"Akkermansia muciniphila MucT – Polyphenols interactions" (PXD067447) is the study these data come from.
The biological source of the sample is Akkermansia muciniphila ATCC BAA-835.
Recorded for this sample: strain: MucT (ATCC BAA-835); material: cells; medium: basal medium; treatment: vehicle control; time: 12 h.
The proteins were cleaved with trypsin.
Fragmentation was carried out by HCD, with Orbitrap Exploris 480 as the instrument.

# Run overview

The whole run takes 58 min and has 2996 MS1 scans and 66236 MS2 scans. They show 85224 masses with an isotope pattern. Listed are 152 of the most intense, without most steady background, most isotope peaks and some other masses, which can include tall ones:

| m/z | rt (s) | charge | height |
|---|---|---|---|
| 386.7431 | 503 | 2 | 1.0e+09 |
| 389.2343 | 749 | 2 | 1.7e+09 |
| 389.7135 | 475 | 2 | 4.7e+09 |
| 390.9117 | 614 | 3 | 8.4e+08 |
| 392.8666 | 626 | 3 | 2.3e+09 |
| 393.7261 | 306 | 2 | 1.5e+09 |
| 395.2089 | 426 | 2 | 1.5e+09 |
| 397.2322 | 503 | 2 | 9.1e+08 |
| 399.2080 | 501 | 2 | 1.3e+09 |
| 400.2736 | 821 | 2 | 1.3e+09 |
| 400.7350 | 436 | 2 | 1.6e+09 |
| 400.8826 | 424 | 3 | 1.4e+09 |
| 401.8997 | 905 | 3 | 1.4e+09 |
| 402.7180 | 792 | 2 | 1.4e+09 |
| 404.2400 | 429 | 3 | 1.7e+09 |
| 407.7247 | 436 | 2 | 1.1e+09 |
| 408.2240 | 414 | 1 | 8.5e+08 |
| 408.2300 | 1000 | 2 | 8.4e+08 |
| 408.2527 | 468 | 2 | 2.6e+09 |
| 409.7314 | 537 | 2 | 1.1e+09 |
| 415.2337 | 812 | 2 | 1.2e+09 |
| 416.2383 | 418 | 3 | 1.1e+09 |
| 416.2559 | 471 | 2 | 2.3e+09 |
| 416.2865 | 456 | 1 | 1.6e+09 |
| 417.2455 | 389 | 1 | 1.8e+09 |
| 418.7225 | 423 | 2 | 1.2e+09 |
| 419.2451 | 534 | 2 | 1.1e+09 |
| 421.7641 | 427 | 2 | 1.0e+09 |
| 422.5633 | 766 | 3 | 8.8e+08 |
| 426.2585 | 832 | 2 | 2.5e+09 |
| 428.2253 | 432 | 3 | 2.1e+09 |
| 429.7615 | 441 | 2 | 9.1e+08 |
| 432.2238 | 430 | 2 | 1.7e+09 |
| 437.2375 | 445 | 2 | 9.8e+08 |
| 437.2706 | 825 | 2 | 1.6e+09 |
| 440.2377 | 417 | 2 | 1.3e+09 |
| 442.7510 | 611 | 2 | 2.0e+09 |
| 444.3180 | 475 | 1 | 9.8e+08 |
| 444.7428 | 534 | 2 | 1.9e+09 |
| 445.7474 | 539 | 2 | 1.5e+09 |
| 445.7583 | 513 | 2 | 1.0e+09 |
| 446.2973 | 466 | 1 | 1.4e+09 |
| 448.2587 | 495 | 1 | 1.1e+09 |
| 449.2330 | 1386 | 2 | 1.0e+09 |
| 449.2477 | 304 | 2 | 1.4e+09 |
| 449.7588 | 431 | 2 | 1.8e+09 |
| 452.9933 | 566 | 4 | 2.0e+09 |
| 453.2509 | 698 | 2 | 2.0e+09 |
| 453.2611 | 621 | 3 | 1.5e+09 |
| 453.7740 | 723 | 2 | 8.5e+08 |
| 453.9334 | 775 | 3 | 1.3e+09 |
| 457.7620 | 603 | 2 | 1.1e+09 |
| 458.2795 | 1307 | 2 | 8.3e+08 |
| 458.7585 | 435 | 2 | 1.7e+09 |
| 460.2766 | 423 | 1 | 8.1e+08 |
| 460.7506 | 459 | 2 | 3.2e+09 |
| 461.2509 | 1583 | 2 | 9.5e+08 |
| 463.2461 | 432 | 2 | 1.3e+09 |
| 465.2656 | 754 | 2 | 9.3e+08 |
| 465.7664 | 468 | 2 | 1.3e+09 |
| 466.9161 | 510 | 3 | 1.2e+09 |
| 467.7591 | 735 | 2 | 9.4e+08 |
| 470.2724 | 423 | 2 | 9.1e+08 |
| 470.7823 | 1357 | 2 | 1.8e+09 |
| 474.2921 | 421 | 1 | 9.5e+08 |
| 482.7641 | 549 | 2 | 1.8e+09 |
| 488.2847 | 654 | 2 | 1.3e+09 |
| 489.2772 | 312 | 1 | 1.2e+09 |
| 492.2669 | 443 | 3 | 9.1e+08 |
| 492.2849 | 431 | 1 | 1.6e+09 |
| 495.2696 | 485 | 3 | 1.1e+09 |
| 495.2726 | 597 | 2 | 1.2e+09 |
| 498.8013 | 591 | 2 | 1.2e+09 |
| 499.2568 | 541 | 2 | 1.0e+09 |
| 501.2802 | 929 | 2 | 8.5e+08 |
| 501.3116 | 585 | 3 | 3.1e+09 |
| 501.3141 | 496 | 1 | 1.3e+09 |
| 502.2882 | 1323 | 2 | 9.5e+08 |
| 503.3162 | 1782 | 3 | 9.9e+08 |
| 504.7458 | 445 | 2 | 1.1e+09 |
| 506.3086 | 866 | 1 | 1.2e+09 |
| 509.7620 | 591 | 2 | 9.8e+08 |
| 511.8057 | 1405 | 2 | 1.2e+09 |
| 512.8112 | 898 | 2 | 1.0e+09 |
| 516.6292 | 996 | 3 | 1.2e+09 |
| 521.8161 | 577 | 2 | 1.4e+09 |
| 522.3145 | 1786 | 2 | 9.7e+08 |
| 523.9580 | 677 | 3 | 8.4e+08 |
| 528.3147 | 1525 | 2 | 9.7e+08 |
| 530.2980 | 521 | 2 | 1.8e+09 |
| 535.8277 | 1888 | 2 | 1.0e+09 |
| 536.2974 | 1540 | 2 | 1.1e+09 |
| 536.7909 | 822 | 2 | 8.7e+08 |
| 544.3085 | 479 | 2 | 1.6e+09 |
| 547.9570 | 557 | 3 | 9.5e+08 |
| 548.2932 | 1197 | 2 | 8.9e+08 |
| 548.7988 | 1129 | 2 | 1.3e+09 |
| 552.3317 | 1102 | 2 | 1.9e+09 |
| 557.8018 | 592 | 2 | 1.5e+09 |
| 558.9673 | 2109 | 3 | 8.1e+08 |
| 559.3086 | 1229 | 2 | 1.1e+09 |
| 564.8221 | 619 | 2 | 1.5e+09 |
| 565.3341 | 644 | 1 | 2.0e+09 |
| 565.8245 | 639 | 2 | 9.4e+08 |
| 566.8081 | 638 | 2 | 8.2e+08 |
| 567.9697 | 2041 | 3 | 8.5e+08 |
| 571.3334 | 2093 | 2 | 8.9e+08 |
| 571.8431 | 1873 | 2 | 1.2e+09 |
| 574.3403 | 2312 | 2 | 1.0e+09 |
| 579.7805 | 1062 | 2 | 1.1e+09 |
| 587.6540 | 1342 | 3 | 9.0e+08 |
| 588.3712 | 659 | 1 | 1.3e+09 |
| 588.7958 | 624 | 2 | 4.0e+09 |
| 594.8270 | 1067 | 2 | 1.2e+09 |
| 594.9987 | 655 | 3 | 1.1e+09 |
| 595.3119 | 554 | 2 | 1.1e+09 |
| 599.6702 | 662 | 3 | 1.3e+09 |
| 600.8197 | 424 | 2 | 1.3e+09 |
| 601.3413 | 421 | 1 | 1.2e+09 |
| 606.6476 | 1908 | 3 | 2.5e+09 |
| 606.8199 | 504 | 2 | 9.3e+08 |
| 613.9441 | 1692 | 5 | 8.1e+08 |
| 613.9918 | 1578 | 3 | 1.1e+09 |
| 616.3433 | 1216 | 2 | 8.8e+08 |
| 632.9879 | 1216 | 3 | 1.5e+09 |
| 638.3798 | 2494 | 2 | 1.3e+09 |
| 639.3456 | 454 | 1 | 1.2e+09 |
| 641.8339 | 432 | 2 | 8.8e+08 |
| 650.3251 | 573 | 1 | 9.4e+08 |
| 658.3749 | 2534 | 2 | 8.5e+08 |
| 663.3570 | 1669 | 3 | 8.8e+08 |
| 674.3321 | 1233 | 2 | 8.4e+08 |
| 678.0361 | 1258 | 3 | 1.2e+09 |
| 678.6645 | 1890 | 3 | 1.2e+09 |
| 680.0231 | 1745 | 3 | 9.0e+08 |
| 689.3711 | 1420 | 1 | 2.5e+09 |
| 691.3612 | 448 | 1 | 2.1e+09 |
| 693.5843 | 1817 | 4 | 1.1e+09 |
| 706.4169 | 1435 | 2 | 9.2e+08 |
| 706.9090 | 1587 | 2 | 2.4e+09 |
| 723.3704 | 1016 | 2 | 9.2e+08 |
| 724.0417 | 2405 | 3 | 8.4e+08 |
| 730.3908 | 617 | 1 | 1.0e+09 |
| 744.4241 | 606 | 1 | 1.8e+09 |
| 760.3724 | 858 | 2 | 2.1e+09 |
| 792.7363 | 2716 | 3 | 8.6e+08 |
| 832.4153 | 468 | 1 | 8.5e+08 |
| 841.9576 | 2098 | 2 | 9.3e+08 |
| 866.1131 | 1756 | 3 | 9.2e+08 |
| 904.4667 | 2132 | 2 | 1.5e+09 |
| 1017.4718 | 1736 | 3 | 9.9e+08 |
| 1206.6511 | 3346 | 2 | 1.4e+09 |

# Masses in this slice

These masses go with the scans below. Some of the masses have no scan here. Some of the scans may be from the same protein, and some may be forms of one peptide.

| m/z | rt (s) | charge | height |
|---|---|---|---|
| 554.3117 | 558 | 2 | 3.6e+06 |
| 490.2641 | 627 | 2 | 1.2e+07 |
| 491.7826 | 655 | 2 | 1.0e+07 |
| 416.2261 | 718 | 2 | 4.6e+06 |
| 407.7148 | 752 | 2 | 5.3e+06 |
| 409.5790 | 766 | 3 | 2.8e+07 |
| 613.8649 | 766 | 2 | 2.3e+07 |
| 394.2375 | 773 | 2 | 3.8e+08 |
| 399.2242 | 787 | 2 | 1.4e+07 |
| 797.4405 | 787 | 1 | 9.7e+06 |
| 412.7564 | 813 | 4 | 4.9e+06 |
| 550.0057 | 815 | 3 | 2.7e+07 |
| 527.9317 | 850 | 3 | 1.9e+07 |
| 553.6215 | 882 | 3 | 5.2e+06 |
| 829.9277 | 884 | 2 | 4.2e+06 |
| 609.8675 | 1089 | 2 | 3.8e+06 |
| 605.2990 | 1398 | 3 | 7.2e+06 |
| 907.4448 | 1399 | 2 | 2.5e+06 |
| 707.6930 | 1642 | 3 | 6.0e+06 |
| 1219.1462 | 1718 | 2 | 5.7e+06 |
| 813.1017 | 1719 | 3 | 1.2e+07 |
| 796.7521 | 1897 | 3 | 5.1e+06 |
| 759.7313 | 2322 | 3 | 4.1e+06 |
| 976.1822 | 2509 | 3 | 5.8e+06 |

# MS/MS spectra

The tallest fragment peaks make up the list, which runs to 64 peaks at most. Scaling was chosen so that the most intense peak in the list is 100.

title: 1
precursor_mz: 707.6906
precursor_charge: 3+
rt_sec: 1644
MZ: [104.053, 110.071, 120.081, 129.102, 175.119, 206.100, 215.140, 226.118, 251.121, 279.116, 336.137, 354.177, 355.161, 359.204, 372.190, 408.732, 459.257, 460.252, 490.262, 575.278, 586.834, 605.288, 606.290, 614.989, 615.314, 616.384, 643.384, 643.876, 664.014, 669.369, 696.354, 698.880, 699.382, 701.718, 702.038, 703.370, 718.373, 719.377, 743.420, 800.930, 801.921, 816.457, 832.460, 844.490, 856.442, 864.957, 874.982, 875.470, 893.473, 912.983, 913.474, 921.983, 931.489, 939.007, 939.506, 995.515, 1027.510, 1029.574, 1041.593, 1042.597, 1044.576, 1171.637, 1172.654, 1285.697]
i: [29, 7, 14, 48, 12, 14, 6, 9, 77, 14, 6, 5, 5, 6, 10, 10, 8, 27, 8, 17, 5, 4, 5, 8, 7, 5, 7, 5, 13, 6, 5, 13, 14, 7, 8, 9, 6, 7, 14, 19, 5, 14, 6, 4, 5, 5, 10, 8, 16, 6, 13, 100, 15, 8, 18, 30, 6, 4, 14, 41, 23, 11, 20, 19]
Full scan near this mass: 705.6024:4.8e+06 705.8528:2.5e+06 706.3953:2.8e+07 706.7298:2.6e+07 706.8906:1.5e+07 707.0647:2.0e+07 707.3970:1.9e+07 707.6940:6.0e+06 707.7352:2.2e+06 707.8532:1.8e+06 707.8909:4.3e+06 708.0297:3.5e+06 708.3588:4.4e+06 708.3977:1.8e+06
Labelled peaks: 921.983 is y(17)++, 251.121 is a(2), 995.515 is y(18)++, 104.053 is imm. M, 460.252 is y(4), 1044.576 is y(9), 1172.654 is y(10), 800.930 is y(14)++, 575.278 is y(5), 893.473 is y(16)++, 931.489 is y(8), 816.457 is y(7), 279.116 is b(2), 699.382 is y(12)-NH3++, 120.081 is imm. F, 743.420 is y(13)++, 913.474 is y(8)-H2O, 664.014 is y(18)+++, 175.119 is y(1), 408.732 is y(7)++, 703.370 is y(6), 614.989 is y(17)+++, 643.384 is y(11)++, 359.204 is y(3), 912.983 is y(17)-H2O++, 336.137 is b(3), 864.957 is y(15)++, 586.834 is y(10)++, 856.442 is y(15)-NH3++
Rank 1: MFGGQDAELKLDLKDTPSR
Conf.: 99%
Protein: exo-alpha-sialidase (Amuc_1835, B2UN42)

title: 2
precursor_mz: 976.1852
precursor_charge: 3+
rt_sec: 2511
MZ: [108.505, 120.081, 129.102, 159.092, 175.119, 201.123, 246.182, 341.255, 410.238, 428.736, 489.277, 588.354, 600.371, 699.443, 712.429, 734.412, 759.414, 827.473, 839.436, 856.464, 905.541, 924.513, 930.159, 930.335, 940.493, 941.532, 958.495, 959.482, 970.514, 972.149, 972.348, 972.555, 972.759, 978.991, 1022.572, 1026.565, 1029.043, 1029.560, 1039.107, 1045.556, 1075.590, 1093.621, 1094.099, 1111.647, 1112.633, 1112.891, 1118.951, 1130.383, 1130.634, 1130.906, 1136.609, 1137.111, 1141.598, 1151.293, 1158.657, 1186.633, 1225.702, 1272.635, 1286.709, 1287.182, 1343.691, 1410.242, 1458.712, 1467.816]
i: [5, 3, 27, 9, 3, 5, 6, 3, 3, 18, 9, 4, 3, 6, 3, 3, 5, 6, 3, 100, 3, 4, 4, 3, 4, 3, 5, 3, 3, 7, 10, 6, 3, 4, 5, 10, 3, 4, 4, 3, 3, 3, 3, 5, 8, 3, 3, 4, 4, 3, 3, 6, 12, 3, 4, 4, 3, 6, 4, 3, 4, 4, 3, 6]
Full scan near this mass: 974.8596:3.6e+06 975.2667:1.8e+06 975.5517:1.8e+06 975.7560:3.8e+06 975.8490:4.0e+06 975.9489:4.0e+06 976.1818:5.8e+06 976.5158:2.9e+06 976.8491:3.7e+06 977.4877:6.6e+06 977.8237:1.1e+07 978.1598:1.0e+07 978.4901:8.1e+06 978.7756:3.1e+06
Labelled peaks: none
Rank 1: no peptide assigned

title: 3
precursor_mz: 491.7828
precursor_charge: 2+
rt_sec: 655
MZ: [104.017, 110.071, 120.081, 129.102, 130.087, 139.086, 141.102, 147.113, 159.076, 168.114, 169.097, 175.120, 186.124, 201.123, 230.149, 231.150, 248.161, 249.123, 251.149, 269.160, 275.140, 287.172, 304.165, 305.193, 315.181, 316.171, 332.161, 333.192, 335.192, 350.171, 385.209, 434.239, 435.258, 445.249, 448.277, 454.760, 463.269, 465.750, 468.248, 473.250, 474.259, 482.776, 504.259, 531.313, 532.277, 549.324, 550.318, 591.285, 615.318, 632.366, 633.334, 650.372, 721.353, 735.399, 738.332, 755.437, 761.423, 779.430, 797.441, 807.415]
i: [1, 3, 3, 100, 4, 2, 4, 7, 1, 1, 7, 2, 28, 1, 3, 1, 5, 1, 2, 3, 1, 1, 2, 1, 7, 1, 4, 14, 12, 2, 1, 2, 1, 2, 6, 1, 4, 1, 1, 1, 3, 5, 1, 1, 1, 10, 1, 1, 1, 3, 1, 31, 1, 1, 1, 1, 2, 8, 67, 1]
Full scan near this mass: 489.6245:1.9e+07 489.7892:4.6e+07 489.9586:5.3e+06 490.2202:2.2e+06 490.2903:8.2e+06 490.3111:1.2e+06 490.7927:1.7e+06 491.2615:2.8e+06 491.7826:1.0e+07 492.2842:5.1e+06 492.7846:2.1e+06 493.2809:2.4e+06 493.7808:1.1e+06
Labelled peaks: 129.102 is y(1)-H2O, 797.441 is y(7), 650.372 is y(6), 186.124 is b(2), 333.192 is b(3), 335.192 is y(3), 549.324 is y(5), 779.430 is y(7)-H2O, 315.181 is b(3)-H2O, 147.113 is y(1), 169.097 is b(2)-NH3, 448.277 is y(4), 248.161 is y(2), 482.776 is precursor-H2O++, 463.269 is y(8)++, 332.161 is int. FTT-H2O, 130.087 is y(1)-NH3, 120.081 is imm. F, 632.366 is y(6)-H2O, 230.149 is y(2)-H2O, 434.239 is b(4), 350.171 is int. FTT, 531.313 is y(5)-H2O, 735.399 is b(7), 249.123 is int. FT, 454.760 is y(8)-NH3++, 168.114 is b(2)-H2O, 201.123 is int. LS
Rank 1: GKFTTLSTK
Conf.: 99%
Protein: exo-alpha-sialidase (Amuc_1835, B2UN42)

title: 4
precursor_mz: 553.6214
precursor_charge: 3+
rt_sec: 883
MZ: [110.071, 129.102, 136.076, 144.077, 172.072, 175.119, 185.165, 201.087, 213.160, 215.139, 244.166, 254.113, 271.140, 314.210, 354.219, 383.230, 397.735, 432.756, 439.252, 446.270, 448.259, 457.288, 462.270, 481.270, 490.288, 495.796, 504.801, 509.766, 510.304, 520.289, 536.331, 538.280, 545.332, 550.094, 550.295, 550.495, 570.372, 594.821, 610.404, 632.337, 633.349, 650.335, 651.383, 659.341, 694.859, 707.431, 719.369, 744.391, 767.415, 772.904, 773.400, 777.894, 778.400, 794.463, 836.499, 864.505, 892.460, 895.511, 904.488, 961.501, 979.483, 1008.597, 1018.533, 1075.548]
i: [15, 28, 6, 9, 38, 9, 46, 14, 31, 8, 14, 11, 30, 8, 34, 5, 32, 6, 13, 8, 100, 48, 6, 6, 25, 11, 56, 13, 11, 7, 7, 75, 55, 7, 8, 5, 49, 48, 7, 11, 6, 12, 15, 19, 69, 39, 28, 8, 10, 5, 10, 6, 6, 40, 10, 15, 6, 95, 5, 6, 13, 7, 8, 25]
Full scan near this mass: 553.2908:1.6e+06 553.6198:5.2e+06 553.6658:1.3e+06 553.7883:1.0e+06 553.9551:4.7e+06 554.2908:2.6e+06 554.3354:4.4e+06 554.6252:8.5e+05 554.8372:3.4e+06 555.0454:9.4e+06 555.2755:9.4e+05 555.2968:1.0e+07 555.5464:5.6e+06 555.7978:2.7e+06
Labelled peaks: 538.280 is y(12)++, 694.859 is y(15)++, 594.821 is y(13)++, 172.072 is b(2), 271.140 is b(3), 719.369 is y(7), 1075.548 is y(12), 659.341 is y(14)++, 509.766 is y(11)++, 650.335 is y(14)-H2O++, 254.113 is b(3)-NH3, 632.337 is y(6), 175.119 is y(1), 144.077 is a(2), 744.391 is y(16)++, 446.270 is y(4), 1018.533 is y(11), 961.501 is y(10), 904.488 is y(9), 772.904 is y(17)++
Rank 1: NGVAEIGGGGKSGEASLR
Conf.: 99%
Protein: exo-alpha-sialidase (Amuc_1835, B2UN42)

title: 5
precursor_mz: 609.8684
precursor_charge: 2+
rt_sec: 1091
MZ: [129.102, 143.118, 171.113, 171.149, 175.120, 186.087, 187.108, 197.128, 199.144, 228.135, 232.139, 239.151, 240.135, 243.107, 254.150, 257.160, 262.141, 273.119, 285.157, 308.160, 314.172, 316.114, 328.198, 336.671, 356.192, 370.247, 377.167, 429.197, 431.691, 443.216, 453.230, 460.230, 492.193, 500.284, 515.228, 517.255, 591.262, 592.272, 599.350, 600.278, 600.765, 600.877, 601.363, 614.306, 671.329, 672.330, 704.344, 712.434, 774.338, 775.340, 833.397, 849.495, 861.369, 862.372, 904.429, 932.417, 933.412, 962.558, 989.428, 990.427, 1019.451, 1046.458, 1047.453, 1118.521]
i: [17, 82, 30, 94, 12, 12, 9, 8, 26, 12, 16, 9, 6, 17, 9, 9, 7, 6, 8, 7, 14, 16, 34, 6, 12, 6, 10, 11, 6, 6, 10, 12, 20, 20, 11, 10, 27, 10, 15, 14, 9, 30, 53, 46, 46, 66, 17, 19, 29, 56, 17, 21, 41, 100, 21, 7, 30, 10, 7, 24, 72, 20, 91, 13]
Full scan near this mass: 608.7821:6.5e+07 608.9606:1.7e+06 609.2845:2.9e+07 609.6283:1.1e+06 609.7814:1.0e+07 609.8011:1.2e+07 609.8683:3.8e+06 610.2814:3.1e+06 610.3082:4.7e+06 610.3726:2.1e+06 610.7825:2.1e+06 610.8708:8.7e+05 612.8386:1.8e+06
Labelled peaks: none
Rank 1: not identified
Part of the spectrum fits: GLGGASCGPGPMGR [z=2] - 171.113 is b(2), 175.120 is y(1), 228.135 is b(3), 232.139 is y(2), 285.157 is b(4), 356.192 is b(5), 460.230 is y(4), 517.255 is y(5), 614.306 is y(6), 671.329 is y(7), 774.338 is y(8), 861.369 is y(9), 989.428 is y(11), 1046.458 is y(12)

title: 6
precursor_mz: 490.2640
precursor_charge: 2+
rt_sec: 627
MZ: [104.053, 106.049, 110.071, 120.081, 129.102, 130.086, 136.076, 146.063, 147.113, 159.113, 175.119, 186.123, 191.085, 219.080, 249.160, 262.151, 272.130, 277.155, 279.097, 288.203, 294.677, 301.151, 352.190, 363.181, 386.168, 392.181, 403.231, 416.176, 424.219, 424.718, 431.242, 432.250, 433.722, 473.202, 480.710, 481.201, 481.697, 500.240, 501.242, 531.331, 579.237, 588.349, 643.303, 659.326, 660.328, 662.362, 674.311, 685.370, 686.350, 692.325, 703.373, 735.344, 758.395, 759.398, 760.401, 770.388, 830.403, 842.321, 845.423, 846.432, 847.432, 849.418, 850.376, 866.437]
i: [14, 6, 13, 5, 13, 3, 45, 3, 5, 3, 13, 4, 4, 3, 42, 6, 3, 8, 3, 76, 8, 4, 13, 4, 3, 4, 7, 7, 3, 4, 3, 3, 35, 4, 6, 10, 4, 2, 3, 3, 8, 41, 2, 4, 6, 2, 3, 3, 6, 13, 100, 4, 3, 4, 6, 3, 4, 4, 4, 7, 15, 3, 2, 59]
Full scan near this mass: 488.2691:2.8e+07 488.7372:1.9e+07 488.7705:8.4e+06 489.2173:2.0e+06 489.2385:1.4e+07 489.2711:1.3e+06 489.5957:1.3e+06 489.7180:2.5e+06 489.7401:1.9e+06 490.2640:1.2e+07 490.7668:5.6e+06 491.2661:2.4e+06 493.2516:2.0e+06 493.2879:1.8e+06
Labelled peaks: 703.373 is y(6), 288.203 is y(2), 866.437 is y(7), 136.076 is imm. Y, 249.160 is a(2), 588.349 is y(5), 433.722 is y(7)++, 692.325 is b(6), 175.119 is y(1), 352.190 is y(6)++, 277.155 is b(2), 294.677 is y(5)++, 403.231 is y(3), 416.176 is int. DGKD, 686.350 is y(6)-NH3, 424.718 is y(7)-H2O++, 301.151 is int. DGK, 186.123 is int. GK, 392.181 is b(3), 279.097 is int. YD, 849.418 is y(7)-NH3, 674.311 is b(6)-H2O
Rank 1: IYDGKDIR
Conf.: 99%
Protein: exo-alpha-sialidase (Amuc_1835, B2UN42)
Looks chimeric with: MSVNNHFK [z=2] - 147.113 is y(1), 219.080 is b(2), 431.242 is y(3), 659.326 is y(5), 758.395 is y(6), 845.423 is y(7)

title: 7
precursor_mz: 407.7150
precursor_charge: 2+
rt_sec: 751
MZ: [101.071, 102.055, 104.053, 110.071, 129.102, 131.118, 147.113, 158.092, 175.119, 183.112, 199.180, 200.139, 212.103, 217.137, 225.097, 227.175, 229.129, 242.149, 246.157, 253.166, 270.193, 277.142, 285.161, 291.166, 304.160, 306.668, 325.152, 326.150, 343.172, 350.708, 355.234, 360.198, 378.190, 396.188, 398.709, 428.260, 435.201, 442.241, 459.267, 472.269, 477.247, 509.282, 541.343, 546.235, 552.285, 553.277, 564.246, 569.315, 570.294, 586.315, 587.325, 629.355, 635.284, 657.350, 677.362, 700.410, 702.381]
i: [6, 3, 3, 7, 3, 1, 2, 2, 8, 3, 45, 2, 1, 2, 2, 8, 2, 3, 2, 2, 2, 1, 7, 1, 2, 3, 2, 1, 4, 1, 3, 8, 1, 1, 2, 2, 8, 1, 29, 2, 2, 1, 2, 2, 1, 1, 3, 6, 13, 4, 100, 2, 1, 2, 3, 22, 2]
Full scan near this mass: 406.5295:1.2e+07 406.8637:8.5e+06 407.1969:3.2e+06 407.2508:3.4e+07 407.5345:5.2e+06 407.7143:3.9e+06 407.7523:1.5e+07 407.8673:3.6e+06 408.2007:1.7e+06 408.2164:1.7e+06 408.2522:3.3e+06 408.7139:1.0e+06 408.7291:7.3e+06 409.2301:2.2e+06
Labelled peaks: 110.071 is imm. H, 677.362 is y(6), 129.102 is y(1)-H2O, 398.709 is precursor-H2O++, 477.247 is y(4), 147.113 is y(1), 225.097 is b(2), 291.166 is y(3)
Rank 1: HSIWGSK
Conf.: 90%
Protein: exo-alpha-sialidase (Amuc_1835, B2UN42)
Looks chimeric with: IRMANAEMER [z=3] - 175.119 is y(1), 270.193 is b(2), 304.160 is y(2), 435.201 is y(3), 472.269 is b(4), 564.246 is y(4), 586.315 is b(5), 635.284 is y(5), 657.350 is b(6)

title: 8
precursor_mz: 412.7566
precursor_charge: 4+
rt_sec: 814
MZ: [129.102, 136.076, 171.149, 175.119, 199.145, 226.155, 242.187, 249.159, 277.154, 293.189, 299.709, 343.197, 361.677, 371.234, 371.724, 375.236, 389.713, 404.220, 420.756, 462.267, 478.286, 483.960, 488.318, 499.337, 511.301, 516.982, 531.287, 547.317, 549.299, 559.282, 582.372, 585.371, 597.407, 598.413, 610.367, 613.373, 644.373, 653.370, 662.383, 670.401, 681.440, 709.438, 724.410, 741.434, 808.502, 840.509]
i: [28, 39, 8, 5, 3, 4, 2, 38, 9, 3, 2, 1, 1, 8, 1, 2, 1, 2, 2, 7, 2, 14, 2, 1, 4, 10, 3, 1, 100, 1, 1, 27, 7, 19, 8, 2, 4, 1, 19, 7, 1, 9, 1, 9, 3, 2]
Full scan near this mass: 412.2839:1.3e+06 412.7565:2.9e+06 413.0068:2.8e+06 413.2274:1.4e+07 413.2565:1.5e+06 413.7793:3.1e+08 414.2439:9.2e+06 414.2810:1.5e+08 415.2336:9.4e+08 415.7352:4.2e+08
Labelled peaks: 483.960 is y(14)+++, 516.982 is y(15)+++, 709.438 is b(7), 741.434 is y(7), 171.149 is a(2), 371.234 is y(3), 670.401 is y(6), 175.119 is y(1), 199.145 is b(2), 808.502 is b(8), 840.509 is y(8), 420.756 is y(8)++, 613.373 is y(5), 499.337 is y(4), 653.370 is y(6)-NH3, 681.440 is a(7), 724.410 is y(7)-NH3
Rank 1: VVVRPASVVAGNKPVR
Conf.: 99%
Protein: exo-alpha-sialidase (Amuc_1835, B2UN42)
Looks chimeric with: YLSSSIR [z=2] - 277.154 is b(2), 375.236 is y(3), 462.267 is y(4), 549.299 is y(5), 662.383 is y(6)

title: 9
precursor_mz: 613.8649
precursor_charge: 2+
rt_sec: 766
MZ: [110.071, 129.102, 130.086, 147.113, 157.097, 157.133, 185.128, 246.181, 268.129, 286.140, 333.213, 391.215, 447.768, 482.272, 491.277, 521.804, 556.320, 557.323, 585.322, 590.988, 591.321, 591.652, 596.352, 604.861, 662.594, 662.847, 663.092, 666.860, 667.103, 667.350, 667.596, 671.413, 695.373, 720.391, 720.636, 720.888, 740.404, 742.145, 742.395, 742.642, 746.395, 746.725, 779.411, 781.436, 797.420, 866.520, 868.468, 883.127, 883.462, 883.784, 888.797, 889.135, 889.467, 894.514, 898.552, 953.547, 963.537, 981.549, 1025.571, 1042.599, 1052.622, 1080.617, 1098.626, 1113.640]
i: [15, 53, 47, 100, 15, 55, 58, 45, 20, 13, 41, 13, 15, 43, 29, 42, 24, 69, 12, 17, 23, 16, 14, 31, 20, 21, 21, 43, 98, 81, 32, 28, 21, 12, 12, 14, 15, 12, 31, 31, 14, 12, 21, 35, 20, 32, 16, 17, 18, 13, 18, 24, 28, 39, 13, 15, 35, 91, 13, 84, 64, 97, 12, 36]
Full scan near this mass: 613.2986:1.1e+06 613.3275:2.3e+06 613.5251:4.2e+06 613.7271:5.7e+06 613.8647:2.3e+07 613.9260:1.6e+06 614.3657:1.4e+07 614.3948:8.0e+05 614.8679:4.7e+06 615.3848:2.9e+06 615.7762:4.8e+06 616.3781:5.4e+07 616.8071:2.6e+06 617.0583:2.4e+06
Labelled peaks: 147.113 is y(1), 1080.617 is b(11), 981.549 is b(10), 1042.599 is y(10), 557.323 is y(11)++, 1052.622 is a(11), 185.128 is b(2), 157.133 is a(2), 129.102 is y(1)-H2O, 130.086 is y(1)-NH3, 246.181 is y(2), 482.272 is b(10)-H2O++, 521.804 is y(10)++, 333.213 is y(3), 894.514 is b(9), 1113.640 is y(11), 781.436 is b(8), 963.537 is b(10)-H2O, 866.520 is a(9), 604.861 is precursor-H2O++, 491.277 is b(10)++, 671.413 is y(6), 556.320 is b(6), 953.547 is a(10), 1025.571 is y(10)-NH3, 391.215 is b(8)++, 898.552 is y(8)
Rank 1: LAGSARPQISVK
Conf.: 99%
Protein: exo-alpha-sialidase (Amuc_1835, B2UN42)

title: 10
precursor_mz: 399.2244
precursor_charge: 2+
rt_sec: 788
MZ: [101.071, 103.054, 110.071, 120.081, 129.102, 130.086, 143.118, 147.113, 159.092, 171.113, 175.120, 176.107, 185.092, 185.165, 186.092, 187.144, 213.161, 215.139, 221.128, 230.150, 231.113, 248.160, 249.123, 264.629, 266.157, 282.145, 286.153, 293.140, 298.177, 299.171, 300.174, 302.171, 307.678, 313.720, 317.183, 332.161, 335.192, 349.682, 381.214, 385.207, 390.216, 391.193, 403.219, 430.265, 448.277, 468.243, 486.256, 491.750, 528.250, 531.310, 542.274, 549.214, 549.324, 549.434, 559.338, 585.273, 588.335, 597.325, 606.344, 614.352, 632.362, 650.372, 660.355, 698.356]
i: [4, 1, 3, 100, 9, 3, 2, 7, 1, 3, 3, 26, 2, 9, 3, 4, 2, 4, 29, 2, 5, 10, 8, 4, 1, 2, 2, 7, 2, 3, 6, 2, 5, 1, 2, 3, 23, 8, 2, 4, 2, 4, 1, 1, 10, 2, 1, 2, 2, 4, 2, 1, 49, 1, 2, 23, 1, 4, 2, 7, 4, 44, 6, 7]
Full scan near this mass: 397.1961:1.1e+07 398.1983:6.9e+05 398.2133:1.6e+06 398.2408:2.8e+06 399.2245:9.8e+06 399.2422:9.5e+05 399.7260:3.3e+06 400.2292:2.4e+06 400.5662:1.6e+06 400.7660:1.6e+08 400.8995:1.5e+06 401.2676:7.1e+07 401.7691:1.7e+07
Relative to scan 3, this peptide measures about 185.12 Da lighter. The peaks in common include scan 3's y(1), y(2), y(3), y(4), y(5) and y(6). Shifted by that mass: scan 3's b(4) to 249.123 (b(2) here).
Labelled peaks: 120.081 is imm. F, 549.324 is y(5), 650.372 is y(6), 221.128 is a(2), 335.192 is y(3), 248.160 is y(2), 448.277 is y(4), 129.102 is y(1)-H2O, 249.123 is b(2), 147.113 is y(1), 231.113 is b(2)-H2O, 632.362 is y(6)-H2O, 531.310 is y(5)-H2O, 187.144 is int. TL-CO, 215.139 is int. TL, 130.086 is y(1)-NH3, 332.161 is b(3)-H2O, 390.216 is precursor-H2O++, 317.183 is y(3)-H2O, 230.150 is y(2)-H2O, 302.171 is int. TLS, 430.265 is y(4)-H2O, 403.219 is int. TTLS
Rank 1: FTTLSTK
Conf.: 99%
Protein: exo-alpha-sialidase (Amuc_1835, B2UN42)

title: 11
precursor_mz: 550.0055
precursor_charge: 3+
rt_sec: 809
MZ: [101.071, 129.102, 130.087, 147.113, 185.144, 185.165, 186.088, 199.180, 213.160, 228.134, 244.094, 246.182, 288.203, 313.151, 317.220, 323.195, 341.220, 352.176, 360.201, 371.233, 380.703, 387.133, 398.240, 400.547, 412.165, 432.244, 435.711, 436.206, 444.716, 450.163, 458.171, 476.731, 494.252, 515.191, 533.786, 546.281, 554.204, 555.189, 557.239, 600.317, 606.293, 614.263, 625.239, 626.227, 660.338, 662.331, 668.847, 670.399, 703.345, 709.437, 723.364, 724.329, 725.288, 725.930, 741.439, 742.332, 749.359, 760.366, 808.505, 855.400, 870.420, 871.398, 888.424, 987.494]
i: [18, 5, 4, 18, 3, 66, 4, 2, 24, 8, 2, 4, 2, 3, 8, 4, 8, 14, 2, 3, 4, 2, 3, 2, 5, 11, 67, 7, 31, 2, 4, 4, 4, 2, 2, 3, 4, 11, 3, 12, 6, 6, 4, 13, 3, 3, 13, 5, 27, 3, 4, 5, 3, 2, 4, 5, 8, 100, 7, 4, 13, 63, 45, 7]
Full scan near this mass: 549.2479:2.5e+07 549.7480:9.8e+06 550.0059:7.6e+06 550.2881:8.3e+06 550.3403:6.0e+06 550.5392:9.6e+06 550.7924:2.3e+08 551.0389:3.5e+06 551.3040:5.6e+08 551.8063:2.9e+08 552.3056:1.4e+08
The same neutral mass as scan 8, in a different charge state and at about the same time. Shared peaks include scan 8's b(7), b(8), y(6) and y(7).
Labelled peaks: 808.505 is b(8), 670.399 is y(6), 741.439 is y(7), 709.437 is b(7)
Rank 1: VVVRPASVVAGNKPVR
Conf.: 90%
Protein: exo-alpha-sialidase (Amuc_1835, B2UN42)

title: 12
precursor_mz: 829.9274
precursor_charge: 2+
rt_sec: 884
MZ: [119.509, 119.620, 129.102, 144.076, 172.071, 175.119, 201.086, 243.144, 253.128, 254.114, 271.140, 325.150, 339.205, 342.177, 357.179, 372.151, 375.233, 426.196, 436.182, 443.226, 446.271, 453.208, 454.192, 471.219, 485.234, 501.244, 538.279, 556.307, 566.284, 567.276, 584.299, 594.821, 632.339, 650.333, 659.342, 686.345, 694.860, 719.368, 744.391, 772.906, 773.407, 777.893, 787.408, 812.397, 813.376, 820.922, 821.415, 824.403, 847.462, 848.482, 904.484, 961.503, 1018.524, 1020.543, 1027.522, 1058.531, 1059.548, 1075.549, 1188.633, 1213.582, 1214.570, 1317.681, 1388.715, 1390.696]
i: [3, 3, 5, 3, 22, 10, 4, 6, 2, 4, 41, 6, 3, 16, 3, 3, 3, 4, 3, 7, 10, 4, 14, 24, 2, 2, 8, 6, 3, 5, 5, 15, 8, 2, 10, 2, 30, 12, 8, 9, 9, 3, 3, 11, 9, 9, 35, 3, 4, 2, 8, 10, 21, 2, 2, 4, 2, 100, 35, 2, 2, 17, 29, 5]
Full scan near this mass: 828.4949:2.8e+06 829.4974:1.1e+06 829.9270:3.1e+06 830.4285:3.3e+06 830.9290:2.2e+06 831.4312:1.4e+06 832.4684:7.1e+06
The same neutral mass as scan 4, at another charge and at about the same time. Shared peaks include scan 4's y(11), y(12), y(12)++, y(13)++, y(14)++, y(15)++, y(16)++ and y(17)++.
Labelled peaks: 1075.549 is y(12), 271.140 is b(3), 821.415 is precursor-NH3++, 1188.633 is y(13), 694.860 is y(15)++, 1388.715 is y(15), 471.219 is b(5), 172.071 is b(2), 1018.524 is y(11), 1317.681 is y(14), 342.177 is b(4), 594.821 is y(13)++, 454.192 is b(5)-NH3, 719.368 is y(7), 812.397 is b(10), 659.342 is y(14)++, 175.119 is y(1), 446.271 is y(4), 961.503 is y(10), 773.407 is y(17)++ isotope, 820.922 is precursor-H2O++, 772.906 is y(17)++, 538.279 is y(12)++, 744.391 is y(16)++, 904.484 is y(9), 632.339 is y(6), 443.226 is a(5), 243.144 is a(3), 556.307 is a(6), 325.150 is b(4)-NH3, 584.299 is b(6), 567.276 is b(6)-NH3, 453.208 is b(5)-H2O, 201.086 is int. AE, 254.114 is b(3)-NH3, 847.462 is y(8), 1058.531 is y(12)-NH3, 144.076 is a(2), 357.179 is int. GVAE, 375.233 is y(3), 650.333 is y(14)-H2O++, 686.345 is y(15)-NH3++, 1213.582 is b(14), 1027.522 is b(12), 253.128 is b(3)-H2O
Rank 1: NGVAEIGGGGKSGEASLR
Conf.: 99%
Protein: exo-alpha-sialidase (Amuc_1835, B2UN42)

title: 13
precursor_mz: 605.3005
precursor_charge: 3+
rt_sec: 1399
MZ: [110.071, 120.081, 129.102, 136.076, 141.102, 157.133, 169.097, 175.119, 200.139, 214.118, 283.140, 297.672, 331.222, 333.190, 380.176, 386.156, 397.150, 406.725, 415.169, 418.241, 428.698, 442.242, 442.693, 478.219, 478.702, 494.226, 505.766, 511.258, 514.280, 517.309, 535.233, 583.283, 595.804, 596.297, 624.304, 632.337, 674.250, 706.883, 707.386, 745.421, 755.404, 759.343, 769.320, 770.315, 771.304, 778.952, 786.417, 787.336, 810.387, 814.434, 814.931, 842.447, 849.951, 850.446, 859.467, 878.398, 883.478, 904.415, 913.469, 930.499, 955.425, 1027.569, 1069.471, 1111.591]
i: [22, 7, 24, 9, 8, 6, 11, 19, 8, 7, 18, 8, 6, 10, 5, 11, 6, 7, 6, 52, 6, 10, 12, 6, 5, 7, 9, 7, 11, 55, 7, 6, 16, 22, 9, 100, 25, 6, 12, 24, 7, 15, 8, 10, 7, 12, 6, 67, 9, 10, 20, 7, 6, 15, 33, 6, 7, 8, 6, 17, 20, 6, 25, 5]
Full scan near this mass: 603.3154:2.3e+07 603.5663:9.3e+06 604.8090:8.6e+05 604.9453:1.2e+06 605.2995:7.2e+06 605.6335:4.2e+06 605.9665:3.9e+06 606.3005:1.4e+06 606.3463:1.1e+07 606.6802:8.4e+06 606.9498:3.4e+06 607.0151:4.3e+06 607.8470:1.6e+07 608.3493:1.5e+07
Labelled peaks: 632.337 is y(6), 787.336 is b(7), 517.309 is y(5), 418.241 is y(4), 859.467 is y(8), 674.250 is b(6), 1069.471 is b(10), 745.421 is y(7), 110.071 is imm. H, 955.425 is b(9), 175.119 is y(1), 283.140 is int. PAN, 930.499 is y(9), 759.343 is a(7), 514.280 is y(10)++, 169.097 is int. PA, 770.315 is b(7)-NH3, 505.766 is y(10)-NH3++, 136.076 is imm. Y, 769.320 is b(7)-H2O, 141.102 is int. PA-CO, 535.233 is b(10)++, 913.469 is y(9)-NH3, 415.169 is b(3), 397.150 is int. HSGD, 478.219 is b(9)++
Rank 1: YNHSGDLPANIDVGVSR
Conf.: 99%
Protein: exo-alpha-sialidase (Amuc_1835, B2UN42)

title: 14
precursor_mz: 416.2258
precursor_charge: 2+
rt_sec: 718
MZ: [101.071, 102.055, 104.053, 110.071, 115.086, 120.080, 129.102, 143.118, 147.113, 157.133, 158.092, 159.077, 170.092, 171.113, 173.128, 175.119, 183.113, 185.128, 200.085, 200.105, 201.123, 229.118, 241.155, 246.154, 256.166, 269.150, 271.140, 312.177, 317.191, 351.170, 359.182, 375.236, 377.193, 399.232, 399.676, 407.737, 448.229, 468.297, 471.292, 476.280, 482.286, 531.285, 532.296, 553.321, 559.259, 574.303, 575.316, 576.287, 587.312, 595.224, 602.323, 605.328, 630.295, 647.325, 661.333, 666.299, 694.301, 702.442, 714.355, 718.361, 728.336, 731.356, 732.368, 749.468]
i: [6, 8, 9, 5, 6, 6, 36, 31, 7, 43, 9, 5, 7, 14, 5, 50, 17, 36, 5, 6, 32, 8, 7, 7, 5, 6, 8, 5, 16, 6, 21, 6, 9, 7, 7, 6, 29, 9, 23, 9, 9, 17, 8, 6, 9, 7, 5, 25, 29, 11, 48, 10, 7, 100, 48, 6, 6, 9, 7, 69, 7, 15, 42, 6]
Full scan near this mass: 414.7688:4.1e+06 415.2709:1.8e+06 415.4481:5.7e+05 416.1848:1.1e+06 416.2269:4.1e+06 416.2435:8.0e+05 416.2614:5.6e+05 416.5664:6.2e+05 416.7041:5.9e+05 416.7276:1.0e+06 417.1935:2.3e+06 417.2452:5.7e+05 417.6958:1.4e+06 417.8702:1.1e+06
Labelled peaks: 661.333 is y(7), 732.368 is y(8), 129.102 is y(1)-H2O, 143.118 is a(2), 471.292 is y(5), 171.113 is b(2), 714.355 is y(8)-H2O, 147.113 is y(1), 574.303 is y(6)
Rank 1: VASCPGGLK
Conf.: 99%
Protein: Glycoside hydrolase family 2 sugar binding (Amuc_0539, B2UP07)

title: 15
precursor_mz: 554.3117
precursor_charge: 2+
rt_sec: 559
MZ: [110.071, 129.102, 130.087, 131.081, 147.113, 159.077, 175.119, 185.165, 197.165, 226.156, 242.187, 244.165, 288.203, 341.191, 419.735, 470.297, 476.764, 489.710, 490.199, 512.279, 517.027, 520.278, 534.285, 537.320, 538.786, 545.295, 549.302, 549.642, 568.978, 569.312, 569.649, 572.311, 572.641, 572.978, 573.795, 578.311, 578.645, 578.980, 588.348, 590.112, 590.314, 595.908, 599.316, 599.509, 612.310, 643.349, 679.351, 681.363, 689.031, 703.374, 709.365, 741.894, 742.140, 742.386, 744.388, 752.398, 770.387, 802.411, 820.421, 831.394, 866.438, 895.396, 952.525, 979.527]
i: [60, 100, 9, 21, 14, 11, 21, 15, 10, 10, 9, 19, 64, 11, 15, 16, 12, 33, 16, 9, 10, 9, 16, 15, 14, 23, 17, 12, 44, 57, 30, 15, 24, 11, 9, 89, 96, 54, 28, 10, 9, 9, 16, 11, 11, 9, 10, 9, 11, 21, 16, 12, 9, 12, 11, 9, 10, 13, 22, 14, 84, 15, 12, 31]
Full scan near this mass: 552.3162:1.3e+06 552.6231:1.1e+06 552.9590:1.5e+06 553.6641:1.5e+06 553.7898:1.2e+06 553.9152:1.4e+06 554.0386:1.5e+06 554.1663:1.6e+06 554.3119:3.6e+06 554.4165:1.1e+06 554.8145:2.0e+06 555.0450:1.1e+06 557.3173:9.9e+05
Relative to scan 6, the neutral mass is about 128.10 Da heavier. The peaks in common include scan 6's y(1), y(2), y(5), y(6) and y(7). Shifted by that mass: that scan's b(3) to 520.278 (b(4) here), b(6) to 820.421 (b(7) here).
Labelled peaks: 866.438 is y(7), 288.203 is y(2), 979.527 is y(8), 588.348 is y(5), 820.421 is b(7), 703.374 is y(6), 175.119 is y(1), 802.411 is b(7)-H2O, 242.187 is b(2), 520.278 is b(4)
Rank 1: KIYDGKDIR
Conf.: 99%
Protein: exo-alpha-sialidase (Amuc_1835, B2UN42)

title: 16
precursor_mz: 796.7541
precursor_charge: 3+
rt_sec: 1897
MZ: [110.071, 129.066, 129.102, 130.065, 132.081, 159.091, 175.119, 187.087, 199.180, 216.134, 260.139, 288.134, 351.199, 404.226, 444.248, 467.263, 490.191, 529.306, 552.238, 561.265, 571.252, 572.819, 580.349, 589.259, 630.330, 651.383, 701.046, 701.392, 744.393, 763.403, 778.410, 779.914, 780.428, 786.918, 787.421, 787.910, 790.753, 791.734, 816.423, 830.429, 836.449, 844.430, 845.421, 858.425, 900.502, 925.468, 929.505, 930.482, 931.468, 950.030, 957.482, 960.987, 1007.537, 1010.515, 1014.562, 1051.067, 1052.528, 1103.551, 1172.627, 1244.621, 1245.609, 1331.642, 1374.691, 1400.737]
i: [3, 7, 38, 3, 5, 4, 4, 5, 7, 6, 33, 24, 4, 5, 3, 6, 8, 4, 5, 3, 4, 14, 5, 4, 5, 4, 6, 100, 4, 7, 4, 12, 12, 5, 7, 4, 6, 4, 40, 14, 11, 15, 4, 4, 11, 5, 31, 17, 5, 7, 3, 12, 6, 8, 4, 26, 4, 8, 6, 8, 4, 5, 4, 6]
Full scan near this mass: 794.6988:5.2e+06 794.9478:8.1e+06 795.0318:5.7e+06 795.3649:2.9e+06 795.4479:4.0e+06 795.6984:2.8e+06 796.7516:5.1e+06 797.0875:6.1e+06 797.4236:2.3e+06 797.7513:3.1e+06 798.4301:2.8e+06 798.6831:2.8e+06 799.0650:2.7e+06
Labelled peaks: 701.392 is y(7), 816.423 is y(8), 260.139 is a(2), 929.505 is y(9), 1051.067 is y(20)++, 288.134 is b(2), 844.430 is b(15)++, 830.429 is b(7), 572.819 is y(11)++, 779.914 is y(15)++, 900.502 is y(17)++, 836.449 is y(16)++, 490.191 is b(4), 1244.621 is b(11), 129.066 is int. GA, 787.421 is b(14)++ isotope, 950.030 is y(18)++, 1007.537 is y(19)++, 216.134 is int. SK, 701.046 is y(20)+++, 790.753 is precursor-H2O+++, 786.918 is b(14)++, 630.330 is y(12)++, 1331.642 is b(12), 404.226 is y(4), 571.252 is b(5)-H2O, 1014.562 is b(9), 778.410 is b(14)-NH3++, 589.259 is b(5), 351.199 is y(7)++, 744.393 is y(14)++, 175.119 is y(1), 529.306 is y(10)++, 1374.691 is y(13), 159.091 is imm. W, 561.265 is a(5), 444.248 is int. DSKI
Rank 1: TWSDVKIAIDDSKIDPSLGATR
Conf.: 99%
Protein: exo-alpha-sialidase (Amuc_1835, B2UN42)

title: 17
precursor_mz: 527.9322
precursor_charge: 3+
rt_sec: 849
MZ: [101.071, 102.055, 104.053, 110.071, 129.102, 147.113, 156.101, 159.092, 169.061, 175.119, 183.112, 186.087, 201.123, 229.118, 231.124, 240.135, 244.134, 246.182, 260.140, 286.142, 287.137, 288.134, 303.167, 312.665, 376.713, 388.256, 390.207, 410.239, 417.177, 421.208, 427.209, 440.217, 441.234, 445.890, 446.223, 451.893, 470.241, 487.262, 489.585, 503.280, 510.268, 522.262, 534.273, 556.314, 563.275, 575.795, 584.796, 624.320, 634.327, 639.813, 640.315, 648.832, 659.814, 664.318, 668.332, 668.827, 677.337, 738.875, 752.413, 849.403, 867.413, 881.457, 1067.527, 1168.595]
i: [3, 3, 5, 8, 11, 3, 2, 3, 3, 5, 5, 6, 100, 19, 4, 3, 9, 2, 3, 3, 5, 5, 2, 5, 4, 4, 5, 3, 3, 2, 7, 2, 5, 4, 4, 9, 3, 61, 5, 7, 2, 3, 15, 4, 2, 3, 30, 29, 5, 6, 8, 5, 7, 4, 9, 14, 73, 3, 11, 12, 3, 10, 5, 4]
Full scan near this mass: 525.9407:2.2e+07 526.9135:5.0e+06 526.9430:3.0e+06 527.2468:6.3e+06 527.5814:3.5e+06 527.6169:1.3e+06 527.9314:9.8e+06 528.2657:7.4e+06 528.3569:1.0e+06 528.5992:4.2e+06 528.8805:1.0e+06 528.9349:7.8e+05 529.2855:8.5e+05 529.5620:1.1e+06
Labelled peaks: 201.123 is a(2), 677.337 is y(11)++, 487.262 is y(4), 584.796 is y(9)++, 624.320 is y(5), 229.118 is b(2), 534.273 is y(8)++, 668.827 is y(11)-NH3++, 752.413 is y(6), 881.457 is y(7), 451.893 is y(11)+++, 244.134 is y(4)++, 668.332 is y(11)-H2O++, 640.315 is y(10)-NH3++, 110.071 is imm. H, 186.087 is int. GQ, 639.813 is y(10)-H2O++, 489.585 is y(12)+++, 441.234 is y(7)++, 175.119 is y(1), 1067.527 is y(8), 288.134 is int. TW, 287.137 is int. GQT, 312.665 is y(5)++, 390.207 is y(3), 648.832 is y(10)++, 376.713 is y(6)++, 1168.595 is y(9), 286.142 is b(3), 575.795 is y(9)-H2O++, 470.241 is y(4)-NH3, 522.262 is precursor-NH3+++, 101.071 is imm. Q, 159.092 is imm. W, 102.055 is imm. E, 260.140 is int. TW-CO, 417.177 is int. TWE
Rank 1: DLGQTWEKHPTNR
Conf.: 99%
Protein: exo-alpha-sialidase (Amuc_1835, B2UN42)

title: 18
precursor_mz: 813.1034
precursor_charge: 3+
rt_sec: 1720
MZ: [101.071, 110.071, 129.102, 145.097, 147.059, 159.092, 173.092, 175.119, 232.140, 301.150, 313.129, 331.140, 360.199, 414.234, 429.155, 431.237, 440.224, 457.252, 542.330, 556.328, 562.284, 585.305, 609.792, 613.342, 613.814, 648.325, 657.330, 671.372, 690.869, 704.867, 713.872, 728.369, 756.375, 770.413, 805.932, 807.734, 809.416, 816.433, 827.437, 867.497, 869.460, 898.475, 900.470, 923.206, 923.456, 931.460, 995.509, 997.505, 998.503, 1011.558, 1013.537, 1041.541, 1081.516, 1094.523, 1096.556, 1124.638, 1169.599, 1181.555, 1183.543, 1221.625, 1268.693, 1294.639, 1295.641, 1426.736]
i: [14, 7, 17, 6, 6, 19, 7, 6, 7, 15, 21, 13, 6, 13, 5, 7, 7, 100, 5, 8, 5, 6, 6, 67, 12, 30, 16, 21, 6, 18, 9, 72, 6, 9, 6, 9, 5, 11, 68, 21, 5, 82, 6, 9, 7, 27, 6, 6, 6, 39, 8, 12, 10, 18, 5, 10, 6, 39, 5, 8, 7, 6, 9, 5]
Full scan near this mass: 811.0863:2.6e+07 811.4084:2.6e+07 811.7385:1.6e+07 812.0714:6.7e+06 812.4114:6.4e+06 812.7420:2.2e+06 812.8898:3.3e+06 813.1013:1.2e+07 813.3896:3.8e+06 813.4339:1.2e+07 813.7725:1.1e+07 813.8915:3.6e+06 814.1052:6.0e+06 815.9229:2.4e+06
Labelled peaks: 457.252 is y(5), 898.475 is y(10), 728.369 is y(8), 827.437 is y(9), 613.342 is y(7), 1011.558 is y(11), 648.325 is b(12)-H2O++, 867.497 is b(8), 671.372 is b(6), 704.867 is b(13)-H2O++, 657.330 is b(12)++, 301.150 is b(3), 101.071 is imm. Q, 414.234 is b(4), 613.814 is b(11)++, 1041.541 is b(9), 1124.638 is y(12), 713.872 is b(13)++, 1295.641 is b(12)-H2O, 770.413 is b(14)++, 173.092 is b(2), 1268.693 is y(14), 440.224 is y(5)-NH3, 232.140 is y(2), 360.199 is y(4), 805.932 is b(15)++, 175.119 is y(1), 585.305 is b(10)++, 1169.599 is b(10), 145.097 is a(2), 542.330 is b(5), 1426.736 is b(13)
Rank 1: TAQLKEPVC(pam)QGSLLAVDGVPGAGR
Conf.: 90%
Protein: exo-alpha-sialidase (Amuc_1835, B2UN42)

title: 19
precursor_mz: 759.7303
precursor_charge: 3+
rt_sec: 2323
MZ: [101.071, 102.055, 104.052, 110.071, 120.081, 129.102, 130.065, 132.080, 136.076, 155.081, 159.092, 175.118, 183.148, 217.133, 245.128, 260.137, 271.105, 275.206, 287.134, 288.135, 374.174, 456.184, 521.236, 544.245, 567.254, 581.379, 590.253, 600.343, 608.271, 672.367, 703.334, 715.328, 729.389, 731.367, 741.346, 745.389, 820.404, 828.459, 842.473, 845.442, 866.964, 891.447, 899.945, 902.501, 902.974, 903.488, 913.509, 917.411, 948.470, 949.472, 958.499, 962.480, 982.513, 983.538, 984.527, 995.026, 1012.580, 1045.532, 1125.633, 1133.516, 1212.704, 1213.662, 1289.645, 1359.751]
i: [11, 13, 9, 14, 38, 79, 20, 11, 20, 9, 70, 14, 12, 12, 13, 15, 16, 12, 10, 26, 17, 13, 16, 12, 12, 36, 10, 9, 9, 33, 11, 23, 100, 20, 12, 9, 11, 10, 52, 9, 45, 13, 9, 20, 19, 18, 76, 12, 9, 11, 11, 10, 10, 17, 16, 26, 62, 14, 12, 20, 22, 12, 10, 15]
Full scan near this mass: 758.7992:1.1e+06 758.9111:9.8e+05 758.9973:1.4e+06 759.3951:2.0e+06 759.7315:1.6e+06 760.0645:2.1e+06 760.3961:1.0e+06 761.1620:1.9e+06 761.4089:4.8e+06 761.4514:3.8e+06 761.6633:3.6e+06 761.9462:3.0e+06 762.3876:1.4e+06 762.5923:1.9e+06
Labelled peaks: 729.389 is y(7), 129.102 is y(1)-H2O, 913.509 is y(9), 159.092 is imm. W, 1012.580 is y(10), 842.473 is y(8), 866.964 is y(16)++, 120.081 is imm. F, 672.367 is y(6), 288.135 is b(2), 995.026 is y(19)++, 1212.704 is y(12), 902.501 is y(17)++, 1133.516 is b(10)-H2O, 374.174 is int. PFE, 521.236 is int. PFEF, 260.137 is a(2), 1359.751 is y(13), 1045.532 is y(20)++, 102.055 is imm. E, 456.184 is b(4)-NH3, 245.128 is int. PF, 544.245 is b(5), 275.206 is y(2), 917.411 is b(8), 217.133 is int. PF-CO, 101.071 is imm. Q, 287.134 is int. TGQ, 155.081 is int. GP, 608.271 is int. PFEFS
Rank 1: WTGQAPFEFSIVAIGPNGEKK with an M+1 precursor
Conf.: 99%
Protein: exo-alpha-sialidase (Amuc_1835, B2UN42)

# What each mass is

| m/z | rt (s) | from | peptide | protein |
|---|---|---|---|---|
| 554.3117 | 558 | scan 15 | KIYDGKDIR | exo-alpha-sialidase (B2UN42) |
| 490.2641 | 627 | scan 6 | IYDGKDIR | exo-alpha-sialidase (B2UN42) |
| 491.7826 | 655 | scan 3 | GKFTTLSTK | exo-alpha-sialidase (B2UN42) |
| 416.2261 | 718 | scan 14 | VASCPGGLK | Glycoside hydrolase family 2 sugar binding (B2UP07) |
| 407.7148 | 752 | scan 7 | HSIWGSK | exo-alpha-sialidase (B2UN42) |
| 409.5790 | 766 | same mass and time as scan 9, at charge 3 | LAGSARPQISVK | exo-alpha-sialidase (B2UN42) |
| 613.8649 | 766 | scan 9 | LAGSARPQISVK | exo-alpha-sialidase (B2UN42) |
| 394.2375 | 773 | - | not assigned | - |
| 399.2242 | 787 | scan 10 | FTTLSTK | exo-alpha-sialidase (B2UN42) |
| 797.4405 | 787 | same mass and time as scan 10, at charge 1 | FTTLSTK | exo-alpha-sialidase (B2UN42) |
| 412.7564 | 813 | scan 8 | VVVRPASVVAGNKPVR | exo-alpha-sialidase (B2UN42) |
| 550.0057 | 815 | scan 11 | VVVRPASVVAGNKPVR | exo-alpha-sialidase (B2UN42) |
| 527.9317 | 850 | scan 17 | DLGQTWEKHPTNR | exo-alpha-sialidase (B2UN42) |
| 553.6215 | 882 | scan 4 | NGVAEIGGGGKSGEASLR | exo-alpha-sialidase (B2UN42) |
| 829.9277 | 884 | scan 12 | NGVAEIGGGGKSGEASLR | exo-alpha-sialidase (B2UN42) |
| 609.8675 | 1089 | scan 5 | not assigned | - |
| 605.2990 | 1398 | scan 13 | YNHSGDLPANIDVGVSR | exo-alpha-sialidase (B2UN42) |
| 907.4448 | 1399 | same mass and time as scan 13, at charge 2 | YNHSGDLPANIDVGVSR | exo-alpha-sialidase (B2UN42) |
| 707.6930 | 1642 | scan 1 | MFGGQDAELKLDLKDTPSR | exo-alpha-sialidase (B2UN42) |
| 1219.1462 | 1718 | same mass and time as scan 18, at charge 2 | TAQLKEPVC(pam)QGSLLAVDGVPGAGR | exo-alpha-sialidase (B2UN42) |
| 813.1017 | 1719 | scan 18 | TAQLKEPVC(pam)QGSLLAVDGVPGAGR | exo-alpha-sialidase (B2UN42) |
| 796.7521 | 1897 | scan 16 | TWSDVKIAIDDSKIDPSLGATR | exo-alpha-sialidase (B2UN42) |
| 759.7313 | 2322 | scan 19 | WTGQAPFEFSIVAIGPNGEKK with an M+1 precursor | exo-alpha-sialidase (B2UN42) |
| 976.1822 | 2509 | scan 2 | not assigned | - |

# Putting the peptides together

- Scans 1, 3, 4, 6, 7, 8, 9, 10, 11, 12, 13, 15, 16, 17, 18 and 19: 14 peptides of exo-alpha-sialidase (Amuc_1835, B2UN42). These scans cover residues 28-36, 44-80, 91-119, 253-264, 292-307, 354-370, 377-398, 424-430 and 556-592 of its 674 residues.